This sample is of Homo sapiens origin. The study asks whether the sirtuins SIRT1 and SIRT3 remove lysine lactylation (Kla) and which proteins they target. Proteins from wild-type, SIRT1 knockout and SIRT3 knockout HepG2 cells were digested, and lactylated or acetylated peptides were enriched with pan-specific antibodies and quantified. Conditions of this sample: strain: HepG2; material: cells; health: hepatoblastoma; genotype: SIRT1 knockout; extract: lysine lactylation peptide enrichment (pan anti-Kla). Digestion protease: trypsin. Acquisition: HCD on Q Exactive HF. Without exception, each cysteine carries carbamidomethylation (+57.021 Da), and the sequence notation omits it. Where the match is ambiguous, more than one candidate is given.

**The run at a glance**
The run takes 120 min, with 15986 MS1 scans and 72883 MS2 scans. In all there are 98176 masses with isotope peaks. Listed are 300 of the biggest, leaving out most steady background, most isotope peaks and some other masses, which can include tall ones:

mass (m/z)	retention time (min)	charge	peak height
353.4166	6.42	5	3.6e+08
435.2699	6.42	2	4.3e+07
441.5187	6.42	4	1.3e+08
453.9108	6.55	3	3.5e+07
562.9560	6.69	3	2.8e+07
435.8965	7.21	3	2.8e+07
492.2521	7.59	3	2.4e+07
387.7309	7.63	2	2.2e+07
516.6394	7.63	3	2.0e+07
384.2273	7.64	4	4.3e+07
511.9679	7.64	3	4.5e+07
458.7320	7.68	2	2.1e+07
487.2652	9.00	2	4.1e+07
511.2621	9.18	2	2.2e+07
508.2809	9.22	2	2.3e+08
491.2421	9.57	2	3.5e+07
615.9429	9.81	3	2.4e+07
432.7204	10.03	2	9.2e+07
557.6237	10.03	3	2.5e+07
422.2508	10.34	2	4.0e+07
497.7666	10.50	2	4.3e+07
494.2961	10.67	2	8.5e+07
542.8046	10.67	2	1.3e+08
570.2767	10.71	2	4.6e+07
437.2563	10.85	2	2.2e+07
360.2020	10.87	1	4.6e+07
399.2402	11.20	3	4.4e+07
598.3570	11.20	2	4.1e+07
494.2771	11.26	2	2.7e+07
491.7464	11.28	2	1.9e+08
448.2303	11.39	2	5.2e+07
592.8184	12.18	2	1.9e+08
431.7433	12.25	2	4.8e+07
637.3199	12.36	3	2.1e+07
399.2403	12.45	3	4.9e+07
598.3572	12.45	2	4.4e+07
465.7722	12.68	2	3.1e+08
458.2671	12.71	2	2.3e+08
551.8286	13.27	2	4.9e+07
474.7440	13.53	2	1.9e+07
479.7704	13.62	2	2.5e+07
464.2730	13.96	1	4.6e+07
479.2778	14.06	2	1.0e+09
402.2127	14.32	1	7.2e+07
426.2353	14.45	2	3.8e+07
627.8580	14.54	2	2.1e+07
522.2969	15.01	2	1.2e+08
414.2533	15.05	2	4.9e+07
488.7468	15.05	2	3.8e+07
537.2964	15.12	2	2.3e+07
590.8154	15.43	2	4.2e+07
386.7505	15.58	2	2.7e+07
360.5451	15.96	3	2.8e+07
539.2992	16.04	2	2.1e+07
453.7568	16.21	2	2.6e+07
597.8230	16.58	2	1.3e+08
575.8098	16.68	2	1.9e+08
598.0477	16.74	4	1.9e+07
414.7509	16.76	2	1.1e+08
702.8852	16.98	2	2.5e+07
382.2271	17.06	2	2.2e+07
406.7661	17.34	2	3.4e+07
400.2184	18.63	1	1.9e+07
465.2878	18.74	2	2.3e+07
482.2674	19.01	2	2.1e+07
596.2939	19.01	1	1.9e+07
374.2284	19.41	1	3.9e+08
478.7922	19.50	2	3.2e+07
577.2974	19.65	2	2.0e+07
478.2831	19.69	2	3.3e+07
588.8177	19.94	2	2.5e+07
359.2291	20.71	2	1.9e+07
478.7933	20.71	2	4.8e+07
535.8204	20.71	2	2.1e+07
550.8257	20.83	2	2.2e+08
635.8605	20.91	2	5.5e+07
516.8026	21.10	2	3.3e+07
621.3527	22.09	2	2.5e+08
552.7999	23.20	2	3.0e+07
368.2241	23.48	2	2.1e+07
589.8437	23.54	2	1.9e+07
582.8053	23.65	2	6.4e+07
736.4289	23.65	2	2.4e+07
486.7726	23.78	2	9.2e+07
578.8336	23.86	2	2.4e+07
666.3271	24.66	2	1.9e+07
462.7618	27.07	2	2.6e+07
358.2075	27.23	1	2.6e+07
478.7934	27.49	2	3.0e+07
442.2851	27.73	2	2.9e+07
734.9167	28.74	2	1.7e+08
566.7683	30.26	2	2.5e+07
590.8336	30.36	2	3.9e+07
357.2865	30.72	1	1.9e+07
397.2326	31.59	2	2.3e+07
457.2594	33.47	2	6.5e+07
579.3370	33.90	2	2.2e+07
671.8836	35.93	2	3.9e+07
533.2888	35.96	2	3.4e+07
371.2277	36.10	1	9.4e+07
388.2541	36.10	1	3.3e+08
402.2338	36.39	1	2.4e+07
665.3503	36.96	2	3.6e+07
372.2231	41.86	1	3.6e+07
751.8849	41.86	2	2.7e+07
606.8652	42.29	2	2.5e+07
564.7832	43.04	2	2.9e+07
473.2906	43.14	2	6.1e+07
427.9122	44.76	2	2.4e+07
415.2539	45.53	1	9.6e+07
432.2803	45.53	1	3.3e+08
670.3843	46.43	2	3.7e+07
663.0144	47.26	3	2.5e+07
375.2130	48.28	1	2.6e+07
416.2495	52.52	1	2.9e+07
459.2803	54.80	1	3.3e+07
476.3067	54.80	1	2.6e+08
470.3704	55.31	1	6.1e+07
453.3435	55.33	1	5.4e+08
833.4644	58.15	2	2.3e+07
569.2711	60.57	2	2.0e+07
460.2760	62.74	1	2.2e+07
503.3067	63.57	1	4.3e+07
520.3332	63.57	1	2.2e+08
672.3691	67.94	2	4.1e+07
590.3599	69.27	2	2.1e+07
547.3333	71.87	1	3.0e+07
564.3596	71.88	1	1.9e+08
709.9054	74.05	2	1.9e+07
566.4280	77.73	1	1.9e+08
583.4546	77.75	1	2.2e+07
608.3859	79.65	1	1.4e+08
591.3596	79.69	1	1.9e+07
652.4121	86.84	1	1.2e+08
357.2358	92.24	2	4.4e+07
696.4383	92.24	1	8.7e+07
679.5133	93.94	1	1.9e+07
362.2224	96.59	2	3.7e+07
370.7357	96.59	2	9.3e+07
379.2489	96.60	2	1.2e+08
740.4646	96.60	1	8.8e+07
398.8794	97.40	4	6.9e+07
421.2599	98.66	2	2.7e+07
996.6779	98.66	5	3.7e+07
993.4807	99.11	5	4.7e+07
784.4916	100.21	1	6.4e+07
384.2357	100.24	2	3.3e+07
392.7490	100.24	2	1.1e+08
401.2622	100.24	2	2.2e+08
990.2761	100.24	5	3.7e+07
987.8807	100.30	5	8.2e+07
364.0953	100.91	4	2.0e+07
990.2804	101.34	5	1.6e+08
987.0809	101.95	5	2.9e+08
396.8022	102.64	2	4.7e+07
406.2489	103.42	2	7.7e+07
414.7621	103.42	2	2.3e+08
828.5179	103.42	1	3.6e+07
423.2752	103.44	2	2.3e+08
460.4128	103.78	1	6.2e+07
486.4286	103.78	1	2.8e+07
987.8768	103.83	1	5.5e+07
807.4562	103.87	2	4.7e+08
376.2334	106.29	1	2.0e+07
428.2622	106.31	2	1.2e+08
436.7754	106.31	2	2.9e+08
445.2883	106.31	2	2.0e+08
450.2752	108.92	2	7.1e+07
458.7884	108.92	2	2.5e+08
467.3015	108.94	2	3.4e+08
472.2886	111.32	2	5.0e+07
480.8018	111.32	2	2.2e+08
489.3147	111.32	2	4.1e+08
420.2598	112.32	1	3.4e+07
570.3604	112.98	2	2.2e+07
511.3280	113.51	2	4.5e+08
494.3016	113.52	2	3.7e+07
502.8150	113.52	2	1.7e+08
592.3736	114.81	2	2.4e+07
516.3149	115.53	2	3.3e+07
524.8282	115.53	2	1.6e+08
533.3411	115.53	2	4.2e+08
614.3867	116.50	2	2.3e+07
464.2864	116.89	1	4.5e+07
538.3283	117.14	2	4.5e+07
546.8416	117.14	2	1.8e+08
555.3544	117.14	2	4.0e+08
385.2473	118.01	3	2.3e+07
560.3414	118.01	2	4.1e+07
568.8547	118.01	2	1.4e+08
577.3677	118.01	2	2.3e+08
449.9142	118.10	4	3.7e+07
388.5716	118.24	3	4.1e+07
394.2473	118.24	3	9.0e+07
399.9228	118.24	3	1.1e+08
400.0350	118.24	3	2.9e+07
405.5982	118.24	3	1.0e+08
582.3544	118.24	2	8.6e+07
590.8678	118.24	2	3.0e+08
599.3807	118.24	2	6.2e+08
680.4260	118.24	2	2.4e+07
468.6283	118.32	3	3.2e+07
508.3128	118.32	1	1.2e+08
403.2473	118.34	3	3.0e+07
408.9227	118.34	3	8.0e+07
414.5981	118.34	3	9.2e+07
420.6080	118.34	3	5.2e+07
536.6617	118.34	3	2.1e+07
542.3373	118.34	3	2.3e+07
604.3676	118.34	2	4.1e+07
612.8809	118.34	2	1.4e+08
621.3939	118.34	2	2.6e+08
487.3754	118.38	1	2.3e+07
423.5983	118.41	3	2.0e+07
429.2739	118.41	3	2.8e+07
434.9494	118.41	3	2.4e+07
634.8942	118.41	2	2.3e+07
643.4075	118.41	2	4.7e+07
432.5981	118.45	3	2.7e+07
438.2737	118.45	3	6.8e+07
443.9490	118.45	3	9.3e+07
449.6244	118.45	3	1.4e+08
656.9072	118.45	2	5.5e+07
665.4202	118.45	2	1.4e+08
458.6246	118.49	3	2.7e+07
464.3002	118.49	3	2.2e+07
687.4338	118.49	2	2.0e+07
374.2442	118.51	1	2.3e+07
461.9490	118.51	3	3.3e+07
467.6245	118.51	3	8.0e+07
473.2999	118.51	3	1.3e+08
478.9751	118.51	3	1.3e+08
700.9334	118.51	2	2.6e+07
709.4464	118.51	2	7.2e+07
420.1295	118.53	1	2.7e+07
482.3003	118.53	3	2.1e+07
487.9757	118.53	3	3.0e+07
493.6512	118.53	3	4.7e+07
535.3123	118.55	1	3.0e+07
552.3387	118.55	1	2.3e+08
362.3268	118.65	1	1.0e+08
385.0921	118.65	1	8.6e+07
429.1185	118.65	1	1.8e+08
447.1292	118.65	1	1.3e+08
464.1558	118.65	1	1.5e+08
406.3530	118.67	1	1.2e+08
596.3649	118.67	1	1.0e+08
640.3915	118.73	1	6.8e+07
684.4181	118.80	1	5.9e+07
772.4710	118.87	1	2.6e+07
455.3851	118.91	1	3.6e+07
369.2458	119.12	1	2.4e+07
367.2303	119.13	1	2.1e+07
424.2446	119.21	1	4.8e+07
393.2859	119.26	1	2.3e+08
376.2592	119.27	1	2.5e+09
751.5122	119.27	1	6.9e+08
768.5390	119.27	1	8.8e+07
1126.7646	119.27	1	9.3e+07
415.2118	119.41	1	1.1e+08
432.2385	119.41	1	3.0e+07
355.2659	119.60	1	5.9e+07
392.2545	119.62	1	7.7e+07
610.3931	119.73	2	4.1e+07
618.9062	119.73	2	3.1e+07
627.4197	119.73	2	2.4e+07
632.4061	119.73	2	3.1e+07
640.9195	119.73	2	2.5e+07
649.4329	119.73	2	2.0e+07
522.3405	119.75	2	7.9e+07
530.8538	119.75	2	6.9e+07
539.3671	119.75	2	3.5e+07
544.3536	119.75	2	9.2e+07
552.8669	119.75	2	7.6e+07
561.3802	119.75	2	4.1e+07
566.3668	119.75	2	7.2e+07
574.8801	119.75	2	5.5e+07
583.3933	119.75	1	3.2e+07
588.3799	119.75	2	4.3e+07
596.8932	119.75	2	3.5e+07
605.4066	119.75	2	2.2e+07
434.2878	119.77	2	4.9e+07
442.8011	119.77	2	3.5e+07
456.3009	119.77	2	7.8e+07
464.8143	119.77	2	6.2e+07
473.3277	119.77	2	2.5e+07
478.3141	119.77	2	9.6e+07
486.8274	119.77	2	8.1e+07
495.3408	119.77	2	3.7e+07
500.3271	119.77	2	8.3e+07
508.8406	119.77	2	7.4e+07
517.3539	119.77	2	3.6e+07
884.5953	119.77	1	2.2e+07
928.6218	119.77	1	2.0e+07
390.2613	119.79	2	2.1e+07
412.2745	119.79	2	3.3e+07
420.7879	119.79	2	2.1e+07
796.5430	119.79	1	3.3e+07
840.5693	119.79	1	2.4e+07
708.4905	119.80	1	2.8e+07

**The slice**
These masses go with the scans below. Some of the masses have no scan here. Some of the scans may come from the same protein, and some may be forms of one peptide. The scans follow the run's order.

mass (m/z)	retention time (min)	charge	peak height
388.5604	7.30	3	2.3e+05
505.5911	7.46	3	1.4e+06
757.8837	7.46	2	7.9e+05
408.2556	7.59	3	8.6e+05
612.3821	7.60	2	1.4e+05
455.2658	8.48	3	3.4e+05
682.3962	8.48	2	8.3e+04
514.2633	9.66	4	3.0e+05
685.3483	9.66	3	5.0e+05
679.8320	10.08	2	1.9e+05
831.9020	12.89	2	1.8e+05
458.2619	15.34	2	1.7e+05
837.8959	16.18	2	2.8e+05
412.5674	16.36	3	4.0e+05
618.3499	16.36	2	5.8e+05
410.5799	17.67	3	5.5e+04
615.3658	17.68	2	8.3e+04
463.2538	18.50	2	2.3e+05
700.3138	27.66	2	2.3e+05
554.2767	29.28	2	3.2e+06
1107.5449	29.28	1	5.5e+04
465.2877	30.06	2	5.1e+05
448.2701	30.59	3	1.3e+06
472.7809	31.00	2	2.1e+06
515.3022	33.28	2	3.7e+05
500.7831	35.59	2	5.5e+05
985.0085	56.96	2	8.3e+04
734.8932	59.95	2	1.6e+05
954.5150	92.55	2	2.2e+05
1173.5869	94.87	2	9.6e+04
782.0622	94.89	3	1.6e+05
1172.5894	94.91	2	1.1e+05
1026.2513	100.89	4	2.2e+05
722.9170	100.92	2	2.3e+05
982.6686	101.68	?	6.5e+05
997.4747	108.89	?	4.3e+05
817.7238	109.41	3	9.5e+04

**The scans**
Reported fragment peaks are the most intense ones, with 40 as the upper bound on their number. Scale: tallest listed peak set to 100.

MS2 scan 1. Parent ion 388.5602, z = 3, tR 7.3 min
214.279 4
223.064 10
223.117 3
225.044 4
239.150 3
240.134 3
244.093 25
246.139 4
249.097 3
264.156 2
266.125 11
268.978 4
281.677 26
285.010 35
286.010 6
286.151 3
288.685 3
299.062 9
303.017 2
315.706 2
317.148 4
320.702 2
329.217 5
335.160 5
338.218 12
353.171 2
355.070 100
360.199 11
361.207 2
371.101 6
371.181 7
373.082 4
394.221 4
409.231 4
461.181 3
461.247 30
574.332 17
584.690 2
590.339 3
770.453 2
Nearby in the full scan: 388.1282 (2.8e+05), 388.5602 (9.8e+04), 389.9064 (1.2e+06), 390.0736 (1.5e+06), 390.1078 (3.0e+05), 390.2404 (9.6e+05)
Fragment assignments:
  360.199 y3 +GQR
  461.247 y4 +T
  574.332 y5 +L
  770.453 y7 +PV
  266.125 b2 +HQ
  394.221 b3 +K
  246.139 b4++ +P
  590.339 b5 +V
  286.151 y2-NH3
  249.097 b2-NH3
Proposed sequence: HQKPVLTGQR [near certain]
Protein: eIF5-mimic protein 1 (BZW2, Q9Y6E2)

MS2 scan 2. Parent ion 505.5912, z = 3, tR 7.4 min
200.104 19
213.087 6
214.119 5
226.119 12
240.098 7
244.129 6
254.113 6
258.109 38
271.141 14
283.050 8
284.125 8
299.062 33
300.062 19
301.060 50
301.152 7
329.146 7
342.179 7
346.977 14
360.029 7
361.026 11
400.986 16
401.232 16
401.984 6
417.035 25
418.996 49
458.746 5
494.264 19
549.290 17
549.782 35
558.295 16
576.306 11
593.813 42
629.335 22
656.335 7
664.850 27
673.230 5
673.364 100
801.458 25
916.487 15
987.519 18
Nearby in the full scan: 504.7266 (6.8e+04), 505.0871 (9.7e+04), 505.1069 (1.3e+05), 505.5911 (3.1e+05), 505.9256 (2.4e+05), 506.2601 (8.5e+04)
Fragment assignments:
  576.306 y4
  673.364 y5 +P
  801.458 y6 +K
  401.232 y6++
  916.487 y7 +D
  458.746 y7++
  987.519 y8 +A
  494.264 y8++
  558.295 y9++ +Q
  593.813 y10++ +A
  629.335 y11++ +A
  664.850 y12++ +A
  258.109 b3 +GEA
  329.146 b4 +A
  656.335 y5-NH3
  549.290 y9-H2O++
  549.782 y9-NH3++
  240.098 b3-H2O
  301.152 a4
  200.104 AQ internal
  214.119 AAA internal
  244.129 DK internal
  271.141 AAQ internal
  342.179 AAAQ internal
Proposed sequence: GEAAAQADKPNSK(lac)R [likely]
Protein: Inhibitor of growth protein 1 (ING1, Q9UK53), if the peptide is right

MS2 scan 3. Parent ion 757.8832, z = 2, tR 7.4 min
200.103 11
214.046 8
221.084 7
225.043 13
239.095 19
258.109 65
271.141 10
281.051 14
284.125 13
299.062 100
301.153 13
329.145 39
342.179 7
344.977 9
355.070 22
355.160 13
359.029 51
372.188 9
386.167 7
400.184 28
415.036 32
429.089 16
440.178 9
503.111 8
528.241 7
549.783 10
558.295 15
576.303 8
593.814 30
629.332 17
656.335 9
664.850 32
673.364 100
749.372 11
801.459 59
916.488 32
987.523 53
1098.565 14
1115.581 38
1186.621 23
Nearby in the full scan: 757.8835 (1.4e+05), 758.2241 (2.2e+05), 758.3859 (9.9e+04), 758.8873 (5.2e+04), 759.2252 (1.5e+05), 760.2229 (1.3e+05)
Fragment assignments:
  673.364 y5
  801.459 y6 +K
  916.488 y7 +D
  987.523 y8 +A
  1115.581 y9 +Q
  558.295 y9++
  1186.621 y10 +A
  593.814 y10++
  629.332 y11++ +A
  664.850 y12++ +A
  258.109 b3 +GEA
  329.145 b4 +A
  400.184 b5 +A
  528.241 b6 +Q
  656.335 y5-NH3
  1098.565 y9-NH3
  549.783 y9-NH3++
  301.153 a4
  372.188 a5
  749.372 p-NH3++
  200.103 AQ internal
  271.141 AAQ internal
  342.179 AAAQ internal
  386.167 AQAD internal
Proposed sequence: GEAAAQADKPNSK(lac)R [very likely]
Protein: Inhibitor of growth protein 1 (ING1, Q9UK53)

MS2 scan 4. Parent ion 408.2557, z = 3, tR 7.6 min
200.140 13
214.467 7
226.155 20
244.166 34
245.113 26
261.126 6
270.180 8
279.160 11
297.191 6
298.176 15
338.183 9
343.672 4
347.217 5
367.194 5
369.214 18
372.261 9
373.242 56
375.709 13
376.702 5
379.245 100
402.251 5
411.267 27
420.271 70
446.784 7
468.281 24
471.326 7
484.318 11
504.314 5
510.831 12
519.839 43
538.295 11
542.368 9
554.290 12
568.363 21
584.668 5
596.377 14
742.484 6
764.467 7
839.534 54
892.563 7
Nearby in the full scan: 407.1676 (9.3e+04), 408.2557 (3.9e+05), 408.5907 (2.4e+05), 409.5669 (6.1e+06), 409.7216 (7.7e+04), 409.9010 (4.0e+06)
Fragment assignments:
  244.166 y2 +PK
  372.261 y3 +K
  471.326 y4 +V
  542.368 y5 +A
  742.484 y6 +K(lac)
  839.534 y7 +P
  420.271 y7++
  484.318 y8++ +K
  519.839 y9++ +A
  568.363 y10++ +P
  379.245 y10+++
  226.155 y2-H2O
  367.194 b4-NH3
  402.251 p-H2O+++
  297.191 PAK internal
  369.214 PK(lac)A internal
  468.281 PK(lac)AV internal
  596.377 PK(lac)AVK internal
Proposed sequence: SPAKPK(lac)AVKPK [likely]
Protein: Histone H1.5 (H1-5, P16401), if the peptide is right

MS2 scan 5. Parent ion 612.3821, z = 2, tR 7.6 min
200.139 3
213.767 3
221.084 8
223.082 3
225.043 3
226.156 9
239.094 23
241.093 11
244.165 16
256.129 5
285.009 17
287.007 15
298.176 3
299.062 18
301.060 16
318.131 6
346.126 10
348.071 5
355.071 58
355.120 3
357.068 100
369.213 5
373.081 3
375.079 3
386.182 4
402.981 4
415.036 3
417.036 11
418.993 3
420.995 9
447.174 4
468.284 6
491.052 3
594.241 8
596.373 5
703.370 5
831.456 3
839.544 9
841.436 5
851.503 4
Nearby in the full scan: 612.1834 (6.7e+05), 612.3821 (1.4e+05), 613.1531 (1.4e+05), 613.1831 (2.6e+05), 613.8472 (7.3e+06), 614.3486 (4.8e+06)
Fragment assignments:
  244.165 y2 +PK
  839.544 y7
  256.129 b3 +SPA
  851.503 b8
  226.156 y2-H2O
Proposed sequence: SPAKPK(lac)AVKPK as its M+1 isotope [long shot]
Protein: Histone H1.5 (H1-5, P16401), if the peptide is right

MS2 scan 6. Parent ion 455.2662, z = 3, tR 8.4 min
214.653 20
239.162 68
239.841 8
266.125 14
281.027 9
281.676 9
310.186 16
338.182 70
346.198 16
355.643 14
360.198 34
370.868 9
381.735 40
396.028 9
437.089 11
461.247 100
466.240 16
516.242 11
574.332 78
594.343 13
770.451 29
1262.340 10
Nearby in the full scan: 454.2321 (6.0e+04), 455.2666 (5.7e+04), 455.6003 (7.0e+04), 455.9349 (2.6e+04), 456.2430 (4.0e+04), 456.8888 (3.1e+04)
Against scan 1, the neutral mass is about 200.12 Da heavier. Recurring here: that scan's y3, y4, y5 and y7. Shifted by that mass, divided by the ion's charge: scan 1's b2 to 466.240 (b3 here), b3 to 594.343 (b4 here), b4++ to 346.198 (b5++ here).
Fragment assignments:
  360.198 y3 +GQR
  461.247 y4 +T
  574.332 y5 +L
  770.451 y7 +PV
  338.182 b2 +K(lac)H
  466.240 b3 +Q
  594.343 b4 +K
  346.198 b5++ +P
  310.186 a2
  266.125 HQ internal
Proposed sequence: K(lac)HQKPVLTGQR [very likely]
Protein: eIF5-mimic protein 1 (BZW2, Q9Y6E2)

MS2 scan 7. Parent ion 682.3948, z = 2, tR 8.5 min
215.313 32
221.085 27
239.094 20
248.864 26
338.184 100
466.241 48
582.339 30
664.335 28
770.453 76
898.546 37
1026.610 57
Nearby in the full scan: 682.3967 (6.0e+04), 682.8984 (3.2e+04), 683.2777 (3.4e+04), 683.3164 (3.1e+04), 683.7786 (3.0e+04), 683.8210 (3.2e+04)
Fragment assignments:
  770.453 y7
  898.546 y8 +K
  1026.610 y9 +Q
  582.339 y10++ +H
  338.184 b2 +K(lac)H
  466.241 b3 +Q
Proposed sequence: K(lac)HQKPVLTGQR [toss-up]
Protein: eIF5-mimic protein 1 (BZW2, Q9Y6E2), if the peptide is right

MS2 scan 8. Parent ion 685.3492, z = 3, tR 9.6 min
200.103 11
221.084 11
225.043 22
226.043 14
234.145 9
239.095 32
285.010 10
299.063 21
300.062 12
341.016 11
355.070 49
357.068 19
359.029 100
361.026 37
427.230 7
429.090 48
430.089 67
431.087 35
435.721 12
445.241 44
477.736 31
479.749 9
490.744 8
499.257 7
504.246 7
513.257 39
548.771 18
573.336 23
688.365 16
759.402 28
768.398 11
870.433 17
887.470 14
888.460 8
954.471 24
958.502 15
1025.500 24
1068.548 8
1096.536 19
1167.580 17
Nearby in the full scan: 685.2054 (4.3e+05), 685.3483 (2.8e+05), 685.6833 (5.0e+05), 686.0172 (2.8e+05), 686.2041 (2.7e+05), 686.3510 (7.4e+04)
Fragment assignments:
  234.145 y2 +SK
  445.241 y4 +PN
  573.336 y5 +K
  688.365 y6 +D
  759.402 y7 +A
  887.470 y8 +Q
  958.502 y9 +A
  479.749 y9++
  200.103 b3 +AGA
  768.398 b7
  954.471 b9 +GE
  477.736 b9++
  1025.500 b10 +A
  513.257 b10++
  1096.536 b11 +A
  548.771 b11++
  1167.580 b12 +A
  427.230 y4-H2O
  870.433 y8-NH3
  435.721 y8-NH3++
  504.246 b10-H2O++
  1068.548 a11
Proposed sequence: AGADRPK(lac)GEAAAQADKPNSK [very likely]
Protein: Inhibitor of growth protein 1 (ING1, Q9UK53)

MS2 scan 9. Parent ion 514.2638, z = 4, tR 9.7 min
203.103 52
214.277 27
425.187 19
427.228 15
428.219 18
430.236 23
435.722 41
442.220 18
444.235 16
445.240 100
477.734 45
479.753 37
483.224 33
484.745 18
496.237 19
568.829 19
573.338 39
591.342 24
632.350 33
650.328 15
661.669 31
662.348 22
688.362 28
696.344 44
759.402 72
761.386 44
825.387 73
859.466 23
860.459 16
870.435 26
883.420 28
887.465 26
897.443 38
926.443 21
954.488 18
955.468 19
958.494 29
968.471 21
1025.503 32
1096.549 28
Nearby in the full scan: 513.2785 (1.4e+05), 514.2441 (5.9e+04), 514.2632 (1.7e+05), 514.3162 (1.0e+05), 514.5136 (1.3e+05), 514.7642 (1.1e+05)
Fragment assignments:
  445.240 y4
  573.338 y5 +K
  688.362 y6 +D
  759.402 y7 +A
  887.465 y8 +Q
  444.235 y8++
  958.494 y9 +A
  479.753 y9++
  661.669 y19+++
  477.734 b9++
  1025.503 b10 +A
  1096.549 b11 +A
  427.228 y4-H2O
  428.219 y4-NH3
  870.435 y8-NH3
  435.722 y8-NH3++
  954.488 y18-H2O++
Proposed sequence: AGADRPK(lac)GEAAAQADKPNSK [toss-up]
Protein: Inhibitor of growth protein 1 (ING1, Q9UK53), if the peptide is right

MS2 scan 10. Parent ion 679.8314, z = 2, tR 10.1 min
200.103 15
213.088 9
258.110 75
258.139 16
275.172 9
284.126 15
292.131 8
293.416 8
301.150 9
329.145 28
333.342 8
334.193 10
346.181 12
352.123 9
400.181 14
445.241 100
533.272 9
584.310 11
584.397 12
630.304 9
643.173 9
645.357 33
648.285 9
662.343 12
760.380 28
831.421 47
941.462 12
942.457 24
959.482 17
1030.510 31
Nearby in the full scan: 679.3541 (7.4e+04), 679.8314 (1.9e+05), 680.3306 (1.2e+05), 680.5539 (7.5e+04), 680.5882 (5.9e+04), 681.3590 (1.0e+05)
Relative to scan 3, this peptide measures about 156.10 Da lighter. Shared peaks include scan 3's b3, b4 and b5. Shifted by that mass: that scan's y6 to 645.357 (y5 here), y7 to 760.380 (y6 here), y8 to 831.421 (y7 here), y9 to 959.482 (y8 here), y10 to 1030.510 (y9 here).
Fragment assignments:
  445.241 y4
  645.357 y5 +K(lac)
  760.380 y6 +D
  831.421 y7 +A
  959.482 y8 +Q
  1030.510 y9 +A
  258.110 b3 +GEA
  329.145 b4 +A
  400.181 b5 +A
  941.462 y8-H2O
  942.457 y8-NH3
  301.150 a4
  200.103 AQ internal
Proposed sequence: GEAAAQADK(lac)PNSK [very likely]
Protein: Inhibitor of growth protein 1 (ING1, Q9UK53)

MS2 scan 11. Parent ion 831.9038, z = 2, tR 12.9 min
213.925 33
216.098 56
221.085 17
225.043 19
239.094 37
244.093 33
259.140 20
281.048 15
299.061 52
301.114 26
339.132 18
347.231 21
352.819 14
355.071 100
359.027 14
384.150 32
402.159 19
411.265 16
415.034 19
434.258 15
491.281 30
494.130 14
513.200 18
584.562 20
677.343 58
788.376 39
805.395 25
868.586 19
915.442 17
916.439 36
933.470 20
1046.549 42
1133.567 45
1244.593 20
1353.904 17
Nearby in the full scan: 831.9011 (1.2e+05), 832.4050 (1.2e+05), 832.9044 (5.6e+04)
Fragment assignments:
  347.231 y2 +K(lac)K
  434.258 y3 +S
  491.281 y4 +G
  677.343 y6 +GE
  805.395 y7 +Q
  933.470 y8 +Q
  1046.549 y9 +L
  1133.567 y10 +S
  216.098 b3 +TGG
  402.159 b5 +AD
  788.376 y7-NH3
  915.442 y8-H2O
  916.439 y8-NH3
  1244.593 y11-NH3
  384.150 b5-H2O
  513.200 b6-NH3
  244.093 DQ internal
  301.114 GGAD internal
Proposed sequence: TGGADQSLQQGEGSK(lac)K [very likely]
Protein: Signal recognition particle 19 kDa protein (SRP19, P09132)

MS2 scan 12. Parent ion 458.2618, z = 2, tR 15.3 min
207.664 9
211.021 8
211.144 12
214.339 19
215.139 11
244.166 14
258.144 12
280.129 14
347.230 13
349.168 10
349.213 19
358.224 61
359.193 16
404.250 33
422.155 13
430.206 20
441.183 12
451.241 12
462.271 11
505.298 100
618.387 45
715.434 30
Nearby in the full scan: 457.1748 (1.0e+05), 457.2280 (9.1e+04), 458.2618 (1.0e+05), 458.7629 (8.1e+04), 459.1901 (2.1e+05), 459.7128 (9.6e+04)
Fragment assignments:
  347.230 y2 +K(lac)K
  404.250 y3 +G
  505.298 y4 +T
  618.387 y5 +L
  715.434 y6 +P
  358.224 y6++
  349.213 y6-H2O++
  280.129 b3-H2O
  211.144 PL internal
  215.139 LT internal
  258.144 GK(lac) internal
  359.193 TGK(lac) internal
Proposed sequence: EAPLTGK(lac)K [likely]; else EAPLTGKK(lac) [long shot]
Positional isomers that this scan does not fully resolve.
Protein: Protein KRI1 homolog (KRI1, Q8N9T8)

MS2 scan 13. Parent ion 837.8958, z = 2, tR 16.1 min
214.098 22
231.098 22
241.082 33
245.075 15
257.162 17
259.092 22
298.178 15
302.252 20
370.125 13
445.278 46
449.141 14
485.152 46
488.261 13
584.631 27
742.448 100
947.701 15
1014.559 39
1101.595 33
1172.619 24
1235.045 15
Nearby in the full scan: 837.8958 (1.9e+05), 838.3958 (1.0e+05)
Fragment assignments:
  445.278 y4
  742.448 y6 +PK(lac)
  1014.559 y9 +GSQ
  1101.595 y10 +S
  1172.619 y11 +A
  259.092 b2 +EE
  257.162 y2-H2O
  241.082 b2-H2O
  370.125 b3-H2O
  485.152 b4-H2O
  231.098 a2
  245.075 ED internal
  298.178 PK(lac) internal
Proposed sequence: EEEDASGSQPK(lac)GLQK [toss-up]
Protein: Origin recognition complex subunit 3 (ORC3, Q9UBD5), if the peptide is right

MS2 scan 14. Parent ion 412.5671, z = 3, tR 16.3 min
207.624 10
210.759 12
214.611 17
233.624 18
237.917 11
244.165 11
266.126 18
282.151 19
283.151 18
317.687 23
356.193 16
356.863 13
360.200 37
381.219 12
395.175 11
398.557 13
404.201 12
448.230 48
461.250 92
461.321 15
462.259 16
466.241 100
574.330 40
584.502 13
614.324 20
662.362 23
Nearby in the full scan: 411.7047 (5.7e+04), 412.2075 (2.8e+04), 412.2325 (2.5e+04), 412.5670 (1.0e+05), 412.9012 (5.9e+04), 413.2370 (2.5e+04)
Against scan 1, this peptide measures about 72.02 Da heavier. Shared peaks include scan 1's b2, y3, y4 and y5. Moved by the same mass, divided by the ion's charge: that scan's b3 to 466.241, b4++ to 282.151, b5 to 662.362.
Fragment assignments:
  360.200 y3 +GQR
  461.250 y4 +T
  574.330 y5 +L
  266.126 b2 +HQ
  466.241 b3 +K(lac)
  233.624 b3++
  282.151 b4++ +P
  662.362 b5 +V
  448.230 b3-H2O
Proposed sequence: HQK(lac)PVLTGQR [likely]
Protein: eIF5-mimic protein 1 (BZW2, Q9Y6E2), if the peptide is right

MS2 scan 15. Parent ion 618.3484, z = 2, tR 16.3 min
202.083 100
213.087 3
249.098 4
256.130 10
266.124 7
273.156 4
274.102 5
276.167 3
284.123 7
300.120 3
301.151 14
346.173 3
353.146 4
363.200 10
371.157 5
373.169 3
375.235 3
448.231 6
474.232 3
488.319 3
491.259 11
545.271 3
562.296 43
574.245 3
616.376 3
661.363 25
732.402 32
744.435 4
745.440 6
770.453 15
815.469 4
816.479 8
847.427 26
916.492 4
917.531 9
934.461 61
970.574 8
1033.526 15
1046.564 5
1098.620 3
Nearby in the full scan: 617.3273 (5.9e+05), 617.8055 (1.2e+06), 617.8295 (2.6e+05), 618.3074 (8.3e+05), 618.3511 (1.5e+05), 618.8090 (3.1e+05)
Fragment assignments:
  770.453 y7
  970.574 y8 +K(lac)
  1098.620 y9 +Q
  266.124 b2 +HQ
  249.098 b2-NH3
  448.231 b3-H2O
  916.492 b8-NH3
Proposed sequence: HQK(lac)PVLTGQR [toss-up]
Protein: eIF5-mimic protein 1 (BZW2, Q9Y6E2), if the peptide is right

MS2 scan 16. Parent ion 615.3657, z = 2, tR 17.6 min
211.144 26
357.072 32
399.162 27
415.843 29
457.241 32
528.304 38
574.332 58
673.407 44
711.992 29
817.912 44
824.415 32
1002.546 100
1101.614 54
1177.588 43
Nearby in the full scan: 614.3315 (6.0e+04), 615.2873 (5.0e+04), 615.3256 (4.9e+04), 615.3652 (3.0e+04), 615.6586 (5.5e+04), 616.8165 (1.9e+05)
Fragment assignments:
  574.332 y5
  1002.546 y8 +EK(lac)V
  1101.614 y9 +V
  528.304 b9++
  457.241 y4-H2O
  211.144 b2-NH3
Proposed sequence: KVEK(lac)VVVSNR [very likely]
Protein: Heat shock protein HSP 90-alpha (HSP90AA1, P07900)

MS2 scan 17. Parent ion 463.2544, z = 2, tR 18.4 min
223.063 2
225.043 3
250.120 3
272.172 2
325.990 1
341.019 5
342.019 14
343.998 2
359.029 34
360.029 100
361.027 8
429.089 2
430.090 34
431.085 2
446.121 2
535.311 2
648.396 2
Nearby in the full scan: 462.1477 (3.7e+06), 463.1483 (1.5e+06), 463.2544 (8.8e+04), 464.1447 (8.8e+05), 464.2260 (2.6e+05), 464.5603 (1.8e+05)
Fragment assignments:
  535.311 y4
  648.396 y5 +L
  250.120 a2
Proposed sequence: NYLTSK(lac)K [long shot]; else NYLTSKK(lac) [long shot]
Positional isomers that this scan does not fully resolve.
Protein: BRCA1-associated RING domain protein 1 (BARD1, Q99728), if the peptide is right

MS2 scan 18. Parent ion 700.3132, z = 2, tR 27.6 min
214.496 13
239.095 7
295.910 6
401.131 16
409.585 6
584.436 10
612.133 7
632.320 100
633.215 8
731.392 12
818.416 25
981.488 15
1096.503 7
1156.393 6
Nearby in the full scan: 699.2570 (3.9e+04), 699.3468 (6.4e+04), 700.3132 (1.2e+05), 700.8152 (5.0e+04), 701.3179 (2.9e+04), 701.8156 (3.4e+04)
Fragment assignments:
  632.320 y4
  731.392 y5 +V
  818.416 y6 +S
  981.488 y7 +Y
  1096.503 y8 +D
  401.131 b4-H2O
Proposed sequence: ESSDYSVPCK(lac)R [likely]
Protein: Serine-protein kinase ATM (ATM, Q13315), if the peptide is right

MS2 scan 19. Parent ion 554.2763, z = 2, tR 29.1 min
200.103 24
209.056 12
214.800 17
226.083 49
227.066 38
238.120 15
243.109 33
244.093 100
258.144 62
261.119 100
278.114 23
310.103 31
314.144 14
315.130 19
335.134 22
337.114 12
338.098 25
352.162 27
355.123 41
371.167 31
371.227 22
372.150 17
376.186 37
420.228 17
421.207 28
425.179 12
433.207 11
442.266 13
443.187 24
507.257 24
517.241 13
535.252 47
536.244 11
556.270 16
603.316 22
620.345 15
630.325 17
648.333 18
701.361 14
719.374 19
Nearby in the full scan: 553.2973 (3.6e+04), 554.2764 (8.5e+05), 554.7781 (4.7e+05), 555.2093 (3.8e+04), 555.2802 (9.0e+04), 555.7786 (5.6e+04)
Fragment assignments:
  261.119 y2 +NQ
  278.114 b3 +GGY
  335.134 b4 +G
  535.252 b5 +K(lac)
  648.333 b6 +L
  719.374 b7 +A
  243.109 y2-H2O
  244.093 y2-NH3
  371.167 y3-H2O
  372.150 y3-NH3
  443.187 y4-NH3
  556.270 y5-NH3
  517.241 b5-H2O
  630.325 b6-H2O
  701.361 b7-H2O
  507.257 a5
  620.345 a6
  314.144 AQN internal
  371.227 GK(lac)L internal
  421.207 YGK(lac) internal
  442.266 GK(lac)LA internal
Proposed sequence: GGYGK(lac)LAQNQ [very likely]
Protein: Nuclear cap-binding protein subunit 2 (NCBP2, P52298)

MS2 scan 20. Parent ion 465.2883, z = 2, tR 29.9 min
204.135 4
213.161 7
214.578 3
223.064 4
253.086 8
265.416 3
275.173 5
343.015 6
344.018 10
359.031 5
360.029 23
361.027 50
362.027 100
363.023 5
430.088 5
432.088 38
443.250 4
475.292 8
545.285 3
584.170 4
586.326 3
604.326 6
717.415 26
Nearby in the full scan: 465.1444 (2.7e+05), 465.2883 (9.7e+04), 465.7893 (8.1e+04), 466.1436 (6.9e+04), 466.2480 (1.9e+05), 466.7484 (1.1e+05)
Fragment assignments:
  204.135 y2 +GK
  275.173 y3 +A
  475.292 y4 +K(lac)
  604.326 y5 +E
  717.415 y6 +L
  213.161 b2 +VI
  586.326 y5-H2O
Proposed sequence: VILEK(lac)AGK [very likely]
Protein: Protein KRI1 homolog (KRI1, Q8N9T8)

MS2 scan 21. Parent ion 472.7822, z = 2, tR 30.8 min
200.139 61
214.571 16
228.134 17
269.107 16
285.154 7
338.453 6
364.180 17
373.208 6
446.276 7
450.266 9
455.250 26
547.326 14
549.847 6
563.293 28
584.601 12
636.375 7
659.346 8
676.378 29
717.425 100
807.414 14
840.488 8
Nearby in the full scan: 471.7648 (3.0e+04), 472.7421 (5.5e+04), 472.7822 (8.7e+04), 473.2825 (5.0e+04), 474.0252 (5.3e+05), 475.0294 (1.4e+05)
Fragment assignments:
  446.276 y3 +K(lac)AR
  547.326 y4 +T
  717.425 y6 +GL
  228.134 b2 +NI
  285.154 b3 +G
  200.139 a2
  373.208 TK(lac)A internal
Proposed sequence: NIGLTK(lac)AR [very likely]
Protein: Double-stranded RNA-specific adenosine deaminase (ADAR, P55265)

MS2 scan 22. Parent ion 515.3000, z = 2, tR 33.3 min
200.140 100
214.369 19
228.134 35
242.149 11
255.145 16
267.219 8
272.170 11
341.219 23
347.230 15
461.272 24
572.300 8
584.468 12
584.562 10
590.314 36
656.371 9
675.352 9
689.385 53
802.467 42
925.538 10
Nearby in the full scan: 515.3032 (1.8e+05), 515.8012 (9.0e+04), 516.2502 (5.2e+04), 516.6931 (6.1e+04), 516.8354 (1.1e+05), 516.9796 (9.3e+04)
Fragment assignments:
  347.230 y2 +K(lac)K
  461.272 y3 +N
  590.314 y4 +E
  689.385 y5 +V
  802.467 y6 +L
  228.134 b2 +NL
  341.219 b3 +L
  572.300 y4-H2O
  200.140 a2
Proposed sequence: NLLVENK(lac)K [very likely]; else NLLVENKK(lac) [long shot]
Positional isomers that this scan does not fully resolve.
Protein: Pre-mRNA-splicing factor 18 (PRPF18, Q99633)

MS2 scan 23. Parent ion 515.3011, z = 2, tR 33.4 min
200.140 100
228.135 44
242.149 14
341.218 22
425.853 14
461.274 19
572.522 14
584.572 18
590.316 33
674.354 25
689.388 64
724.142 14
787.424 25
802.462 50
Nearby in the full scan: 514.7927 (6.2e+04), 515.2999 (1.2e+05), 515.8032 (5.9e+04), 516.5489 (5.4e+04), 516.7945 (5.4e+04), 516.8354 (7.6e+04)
The same precursor as scan 22 and at about the same time. Shared peaks include scan 22's b2, b3, y3, y4, y5 and y6.
Fragment assignments:
  461.274 y3 +NK(lac)K
  590.316 y4 +E
  689.388 y5 +V
  802.462 y6 +L
  228.135 b2 +NL
  341.218 b3 +L
  200.140 a2
Proposed sequence: NLLVENK(lac)K [very likely]
Protein: Pre-mRNA-splicing factor 18 (PRPF18, Q99633)

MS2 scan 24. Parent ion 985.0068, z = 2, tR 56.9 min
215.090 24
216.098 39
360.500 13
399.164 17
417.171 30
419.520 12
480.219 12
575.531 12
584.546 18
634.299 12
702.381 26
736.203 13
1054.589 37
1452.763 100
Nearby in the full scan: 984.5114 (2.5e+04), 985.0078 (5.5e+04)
Fragment assignments:
  702.381 y5
  1054.589 y9
  1452.763 y13
  216.098 b2 +NT
  417.171 b4 +NS
  399.164 b4-H2O
Proposed sequence: NTNSVPETAPAAIPETK(lac)R as its M+1 isotope [toss-up]
Protein: Double-stranded RNA-specific adenosine deaminase (ADAR, P55265), if the peptide is right

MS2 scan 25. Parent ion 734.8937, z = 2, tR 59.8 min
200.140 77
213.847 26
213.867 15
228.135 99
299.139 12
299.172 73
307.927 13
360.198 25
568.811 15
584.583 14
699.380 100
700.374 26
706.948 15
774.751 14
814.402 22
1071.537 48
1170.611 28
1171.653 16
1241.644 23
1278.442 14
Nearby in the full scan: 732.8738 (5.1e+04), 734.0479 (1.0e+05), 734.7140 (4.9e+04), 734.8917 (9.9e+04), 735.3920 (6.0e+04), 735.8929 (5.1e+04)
Fragment assignments:
  360.198 y3 +GQR
  699.380 y6 +PLE
  814.402 y7 +D
  1071.537 y9 +GK(lac)
  1170.611 y10 +V
  1241.644 y11 +A
  228.135 b2 +NI
  299.172 b3 +A
  200.140 a2
Proposed sequence: NIAVGK(lac)DPLEGQR [very likely]
Protein: AH receptor-interacting protein (AIP, O00170)

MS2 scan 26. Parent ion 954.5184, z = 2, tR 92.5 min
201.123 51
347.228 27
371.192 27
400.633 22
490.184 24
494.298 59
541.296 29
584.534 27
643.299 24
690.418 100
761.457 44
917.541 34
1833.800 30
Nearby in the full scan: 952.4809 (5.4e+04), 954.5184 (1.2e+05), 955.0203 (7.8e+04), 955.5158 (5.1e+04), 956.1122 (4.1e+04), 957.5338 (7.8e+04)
Fragment assignments:
  347.228 y2 +K(lac)K
  494.298 y3 +F
  690.418 y5 +PV
  761.457 y6 +A
  917.541 y8 +GV
  201.123 b2 +TV
  371.192 b4-H2O
  541.296 b6-H2O
Proposed sequence: TVTSLGVM(ox)ADGVAPVFK(lac)K [toss-up]
Protein: WW domain-binding protein 4 (WBP4, O75554), if the peptide is right

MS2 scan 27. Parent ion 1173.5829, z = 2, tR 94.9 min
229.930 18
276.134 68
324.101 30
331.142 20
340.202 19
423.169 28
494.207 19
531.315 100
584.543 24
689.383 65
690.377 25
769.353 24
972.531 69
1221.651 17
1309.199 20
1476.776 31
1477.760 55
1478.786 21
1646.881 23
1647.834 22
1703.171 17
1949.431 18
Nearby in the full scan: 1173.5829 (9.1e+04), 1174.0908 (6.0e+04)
Fragment assignments:
  531.315 y4
  689.383 y6 +SA
  972.531 y9 +PSV
  1477.760 y14
  1647.834 y16 +AV
  276.134 b2 +FQ
  324.101 YC internal
  331.142 CVA internal
  423.169 YCV internal
  494.207 YCVA internal
Proposed sequence: FQYCVAVGAQ(deam)TFPSVSAPSK(lac)K as its M+1 isotope [long shot]
Protein: Double-stranded RNA-specific adenosine deaminase (ADAR, P55265), if the peptide is right

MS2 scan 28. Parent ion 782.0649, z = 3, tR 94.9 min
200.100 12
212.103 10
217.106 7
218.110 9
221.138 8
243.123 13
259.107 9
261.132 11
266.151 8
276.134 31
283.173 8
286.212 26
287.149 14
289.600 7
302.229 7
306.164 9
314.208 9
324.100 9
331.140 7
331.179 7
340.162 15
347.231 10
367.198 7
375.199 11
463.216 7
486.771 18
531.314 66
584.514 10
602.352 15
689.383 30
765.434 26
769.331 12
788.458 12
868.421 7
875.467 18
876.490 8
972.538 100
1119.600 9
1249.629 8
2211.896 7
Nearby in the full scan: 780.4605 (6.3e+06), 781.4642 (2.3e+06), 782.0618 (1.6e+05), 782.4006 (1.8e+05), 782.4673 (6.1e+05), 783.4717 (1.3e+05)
Fragment assignments:
  347.231 y2 +K(lac)K
  531.314 y4 +PS
  602.352 y5 +A
  689.383 y6 +S
  788.458 y7 +V
  972.538 y9 +PS
  486.771 y9++
  1119.600 y10 +F
  276.134 b2 +FQ
  769.331 b6
  259.107 b2-NH3
  324.100 YC internal
Proposed sequence: FQYCVAVGAQTFPSVSAPSK(lac)K [toss-up]; else FQYCVAVGAQTFPSVSAPSKK(lac) [long shot]
Positional isomers that this scan does not fully resolve.
Protein: Double-stranded RNA-specific adenosine deaminase (ADAR, P55265), if the peptide is right

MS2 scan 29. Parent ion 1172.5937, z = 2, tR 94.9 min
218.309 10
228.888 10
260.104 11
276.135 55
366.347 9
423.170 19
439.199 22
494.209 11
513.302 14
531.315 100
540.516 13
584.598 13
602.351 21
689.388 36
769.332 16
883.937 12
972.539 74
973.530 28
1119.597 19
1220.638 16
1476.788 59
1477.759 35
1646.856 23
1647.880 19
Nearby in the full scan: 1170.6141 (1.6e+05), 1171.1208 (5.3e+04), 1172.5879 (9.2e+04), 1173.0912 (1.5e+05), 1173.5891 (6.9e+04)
Fragment assignments:
  531.315 y4
  602.351 y5 +A
  689.388 y6 +S
  972.539 y9 +PSV
  1119.597 y10 +F
  1220.638 y11 +T
  1476.788 y14 +GAQ
  1646.856 y16 +AV
  276.135 b2 +FQ
  439.199 b3 +Y
  769.332 b6 +CVA
  513.302 y4-H2O
  423.170 YCV internal
  494.209 YCVA internal
Proposed sequence: FQYCVAVGAQTFPSVSAPSK(lac)K [likely]
Protein: Double-stranded RNA-specific adenosine deaminase (ADAR, P55265), if the peptide is right

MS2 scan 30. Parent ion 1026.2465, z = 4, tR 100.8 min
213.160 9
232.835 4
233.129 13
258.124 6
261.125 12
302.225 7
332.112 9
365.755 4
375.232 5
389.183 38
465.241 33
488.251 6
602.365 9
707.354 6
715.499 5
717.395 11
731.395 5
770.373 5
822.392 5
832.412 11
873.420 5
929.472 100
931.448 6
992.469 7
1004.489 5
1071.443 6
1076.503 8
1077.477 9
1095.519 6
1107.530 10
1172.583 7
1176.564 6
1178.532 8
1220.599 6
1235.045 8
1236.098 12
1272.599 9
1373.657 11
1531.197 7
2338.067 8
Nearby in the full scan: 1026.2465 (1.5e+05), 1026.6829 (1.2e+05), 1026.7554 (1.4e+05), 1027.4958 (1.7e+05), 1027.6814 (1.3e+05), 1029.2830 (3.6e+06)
Fragment assignments:
  375.232 y3 +SIR
  602.365 y5 +LN
  717.395 y6 +D
  832.412 y7 +D
  929.472 y8 +P
  465.241 y8++
  1272.599 y11 +DDI
  1373.657 y12 +T
  731.395 b13++
  1236.098 b22++
  258.124 WA internal
  332.112 TDD internal
Proposed sequence: LKPPVHYNGPSK(lac)AGYVDFENGQWATDDIPDDLNSIR as its M+1 isotope [long shot]; else LK(lac)PPVHYNGPSKAGYVDFENGQWATDDIPDDLNSIR as its M+1 isotope [long shot]
Positional isomers that this scan does not fully resolve.
Protein: Double-stranded RNA-specific adenosine deaminase (ADAR, P55265), if the peptide is right

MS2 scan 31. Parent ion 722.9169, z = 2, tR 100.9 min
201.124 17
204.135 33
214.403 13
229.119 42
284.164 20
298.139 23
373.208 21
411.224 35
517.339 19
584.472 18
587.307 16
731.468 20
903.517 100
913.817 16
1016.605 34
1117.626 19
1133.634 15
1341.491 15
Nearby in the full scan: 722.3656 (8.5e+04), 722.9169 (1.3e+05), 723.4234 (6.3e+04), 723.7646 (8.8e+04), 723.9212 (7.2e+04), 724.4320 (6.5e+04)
Fragment assignments:
  204.135 y2 +GK
  517.339 y4 +K(lac)I
  731.468 y6 +LT
  903.517 y8 +GD
  1016.605 y9 +L
  229.119 b2 +LD
  411.224 b4-H2O
  201.124 a2
Proposed sequence: LDVTLGDLTK(lac)IGK [very likely]
Protein: Phosphatidylinositol 3,4,5-trisphosphate 5-phosphatase 2 (INPPL1, O15357)

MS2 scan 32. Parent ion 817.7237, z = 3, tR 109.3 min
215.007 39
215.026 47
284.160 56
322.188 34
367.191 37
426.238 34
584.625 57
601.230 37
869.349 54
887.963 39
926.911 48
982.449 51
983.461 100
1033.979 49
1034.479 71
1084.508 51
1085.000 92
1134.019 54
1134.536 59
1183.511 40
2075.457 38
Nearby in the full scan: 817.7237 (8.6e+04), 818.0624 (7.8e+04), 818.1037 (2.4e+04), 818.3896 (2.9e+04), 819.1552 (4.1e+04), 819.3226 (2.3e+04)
Fragment assignments:
  322.188 y2 +FR
  869.349 y7
  982.449 y8 +L
  926.911 y14++
  983.461 y15++ +L
  1033.979 y16++ +T
  1084.508 y17++ +T
  1134.019 y18++ +V
  284.160 b3 +SPV
  367.191 b4-H2O
  1034.479 y16++ isotope
  1085.000 y17++ isotope
Proposed sequence: SPVTTLLECMHK(lac)LGNSCEFR [long shot]
Protein: Double-stranded RNA-specific adenosine deaminase (ADAR, P55265), if the peptide is right

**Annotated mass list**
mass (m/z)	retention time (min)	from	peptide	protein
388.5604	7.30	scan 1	HQKPVLTGQR	BZW2
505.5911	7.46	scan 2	GEAAAQADKPNSK(lac)R (uncertain)	ING1, if the peptide is right
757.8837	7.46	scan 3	GEAAAQADKPNSK(lac)R	ING1
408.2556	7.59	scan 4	SPAKPK(lac)AVKPK (uncertain)	H1-5, if the peptide is right
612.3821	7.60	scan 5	SPAKPK(lac)AVKPK as its M+1 isotope (only a guess)	H1-5, if the peptide is right
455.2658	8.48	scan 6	K(lac)HQKPVLTGQR	BZW2
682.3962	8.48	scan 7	K(lac)HQKPVLTGQR (only a guess)	BZW2, if the peptide is right
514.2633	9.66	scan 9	AGADRPK(lac)GEAAAQADKPNSK (only a guess)	ING1, if the peptide is right
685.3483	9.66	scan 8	AGADRPK(lac)GEAAAQADKPNSK	ING1
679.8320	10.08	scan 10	GEAAAQADK(lac)PNSK	ING1
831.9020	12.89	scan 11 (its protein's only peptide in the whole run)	TGGADQSLQQGEGSK(lac)K	SRP19 (rests on one peptide)
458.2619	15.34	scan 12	EAPLTGK(lac)K (site uncertain)	KRI1
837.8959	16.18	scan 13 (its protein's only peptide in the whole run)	EEEDASGSQPK(lac)GLQK (only a guess)	ORC3, if the peptide is right (rests on one peptide)
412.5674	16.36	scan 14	HQK(lac)PVLTGQR (uncertain)	BZW2, if the peptide is right
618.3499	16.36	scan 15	HQK(lac)PVLTGQR (only a guess)	BZW2, if the peptide is right
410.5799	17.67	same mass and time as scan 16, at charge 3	KVEK(lac)VVVSNR	HSP90AA1
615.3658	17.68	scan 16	KVEK(lac)VVVSNR	HSP90AA1
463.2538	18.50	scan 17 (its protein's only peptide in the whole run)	NYLTSK(lac)K (only a guess)	BARD1, if the peptide is right (rests on one peptide)
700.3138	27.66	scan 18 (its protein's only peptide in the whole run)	ESSDYSVPCK(lac)R (uncertain)	ATM, if the peptide is right (rests on one peptide)
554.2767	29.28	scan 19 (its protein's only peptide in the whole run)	GGYGK(lac)LAQNQ	NCBP2 (rests on one peptide)
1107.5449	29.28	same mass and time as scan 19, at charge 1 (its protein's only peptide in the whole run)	GGYGK(lac)LAQNQ	NCBP2 (rests on one peptide)
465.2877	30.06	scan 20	VILEK(lac)AGK	KRI1
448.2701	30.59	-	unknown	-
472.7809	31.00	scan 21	NIGLTK(lac)AR	ADAR
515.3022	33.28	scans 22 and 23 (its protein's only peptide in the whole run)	NLLVENK(lac)K	PRPF18 (rests on one peptide)
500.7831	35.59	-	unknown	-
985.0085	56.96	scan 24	NTNSVPETAPAAIPETK(lac)R as its M+1 isotope (only a guess)	ADAR, if the peptide is right
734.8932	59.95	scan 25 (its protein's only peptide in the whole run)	NIAVGK(lac)DPLEGQR	AIP (rests on one peptide)
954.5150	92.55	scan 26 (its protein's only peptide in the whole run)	TVTSLGVM(ox)ADGVAPVFK(lac)K (only a guess)	WBP4, if the peptide is right (rests on one peptide)
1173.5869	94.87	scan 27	FQYCVAVGAQ(deam)TFPSVSAPSK(lac)K as its M+1 isotope (only a guess)	ADAR, if the peptide is right
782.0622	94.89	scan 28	FQYCVAVGAQTFPSVSAPSK(lac)K (uncertain)	ADAR, if the peptide is right
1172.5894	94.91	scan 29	FQYCVAVGAQTFPSVSAPSK(lac)K (uncertain)	ADAR, if the peptide is right
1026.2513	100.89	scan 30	LKPPVHYNGPSK(lac)AGYVDFENGQWATDDIPDDLNSIR as its M+1 isotope (only a guess)	ADAR, if the peptide is right
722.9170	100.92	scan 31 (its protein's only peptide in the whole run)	LDVTLGDLTK(lac)IGK	INPPL1 (rests on one peptide)
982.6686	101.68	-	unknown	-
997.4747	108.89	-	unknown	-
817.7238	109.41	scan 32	SPVTTLLECMHK(lac)LGNSCEFR (only a guess)	ADAR, if the peptide is right

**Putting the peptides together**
- Scans 1 and 6: 2 peptides of eIF5-mimic protein 1 (BZW2, Q9Y6E2). These scans cover residues 3-13 of its 419 residues. Scans 7, 14 and 15 may belong here too.
- Scans 3, 8 and 10: 3 peptides of Inhibitor of growth protein 1 (ING1, Q9UK53). These scans cover residues 272-292 of its 422 residues. Scans 2 and 9 may belong here too.
- Scans 12 and 20: 2 peptides of Protein KRI1 homolog (KRI1, Q8N9T8). These scans cover residues 122-129 and 469-476 of its 703 residues.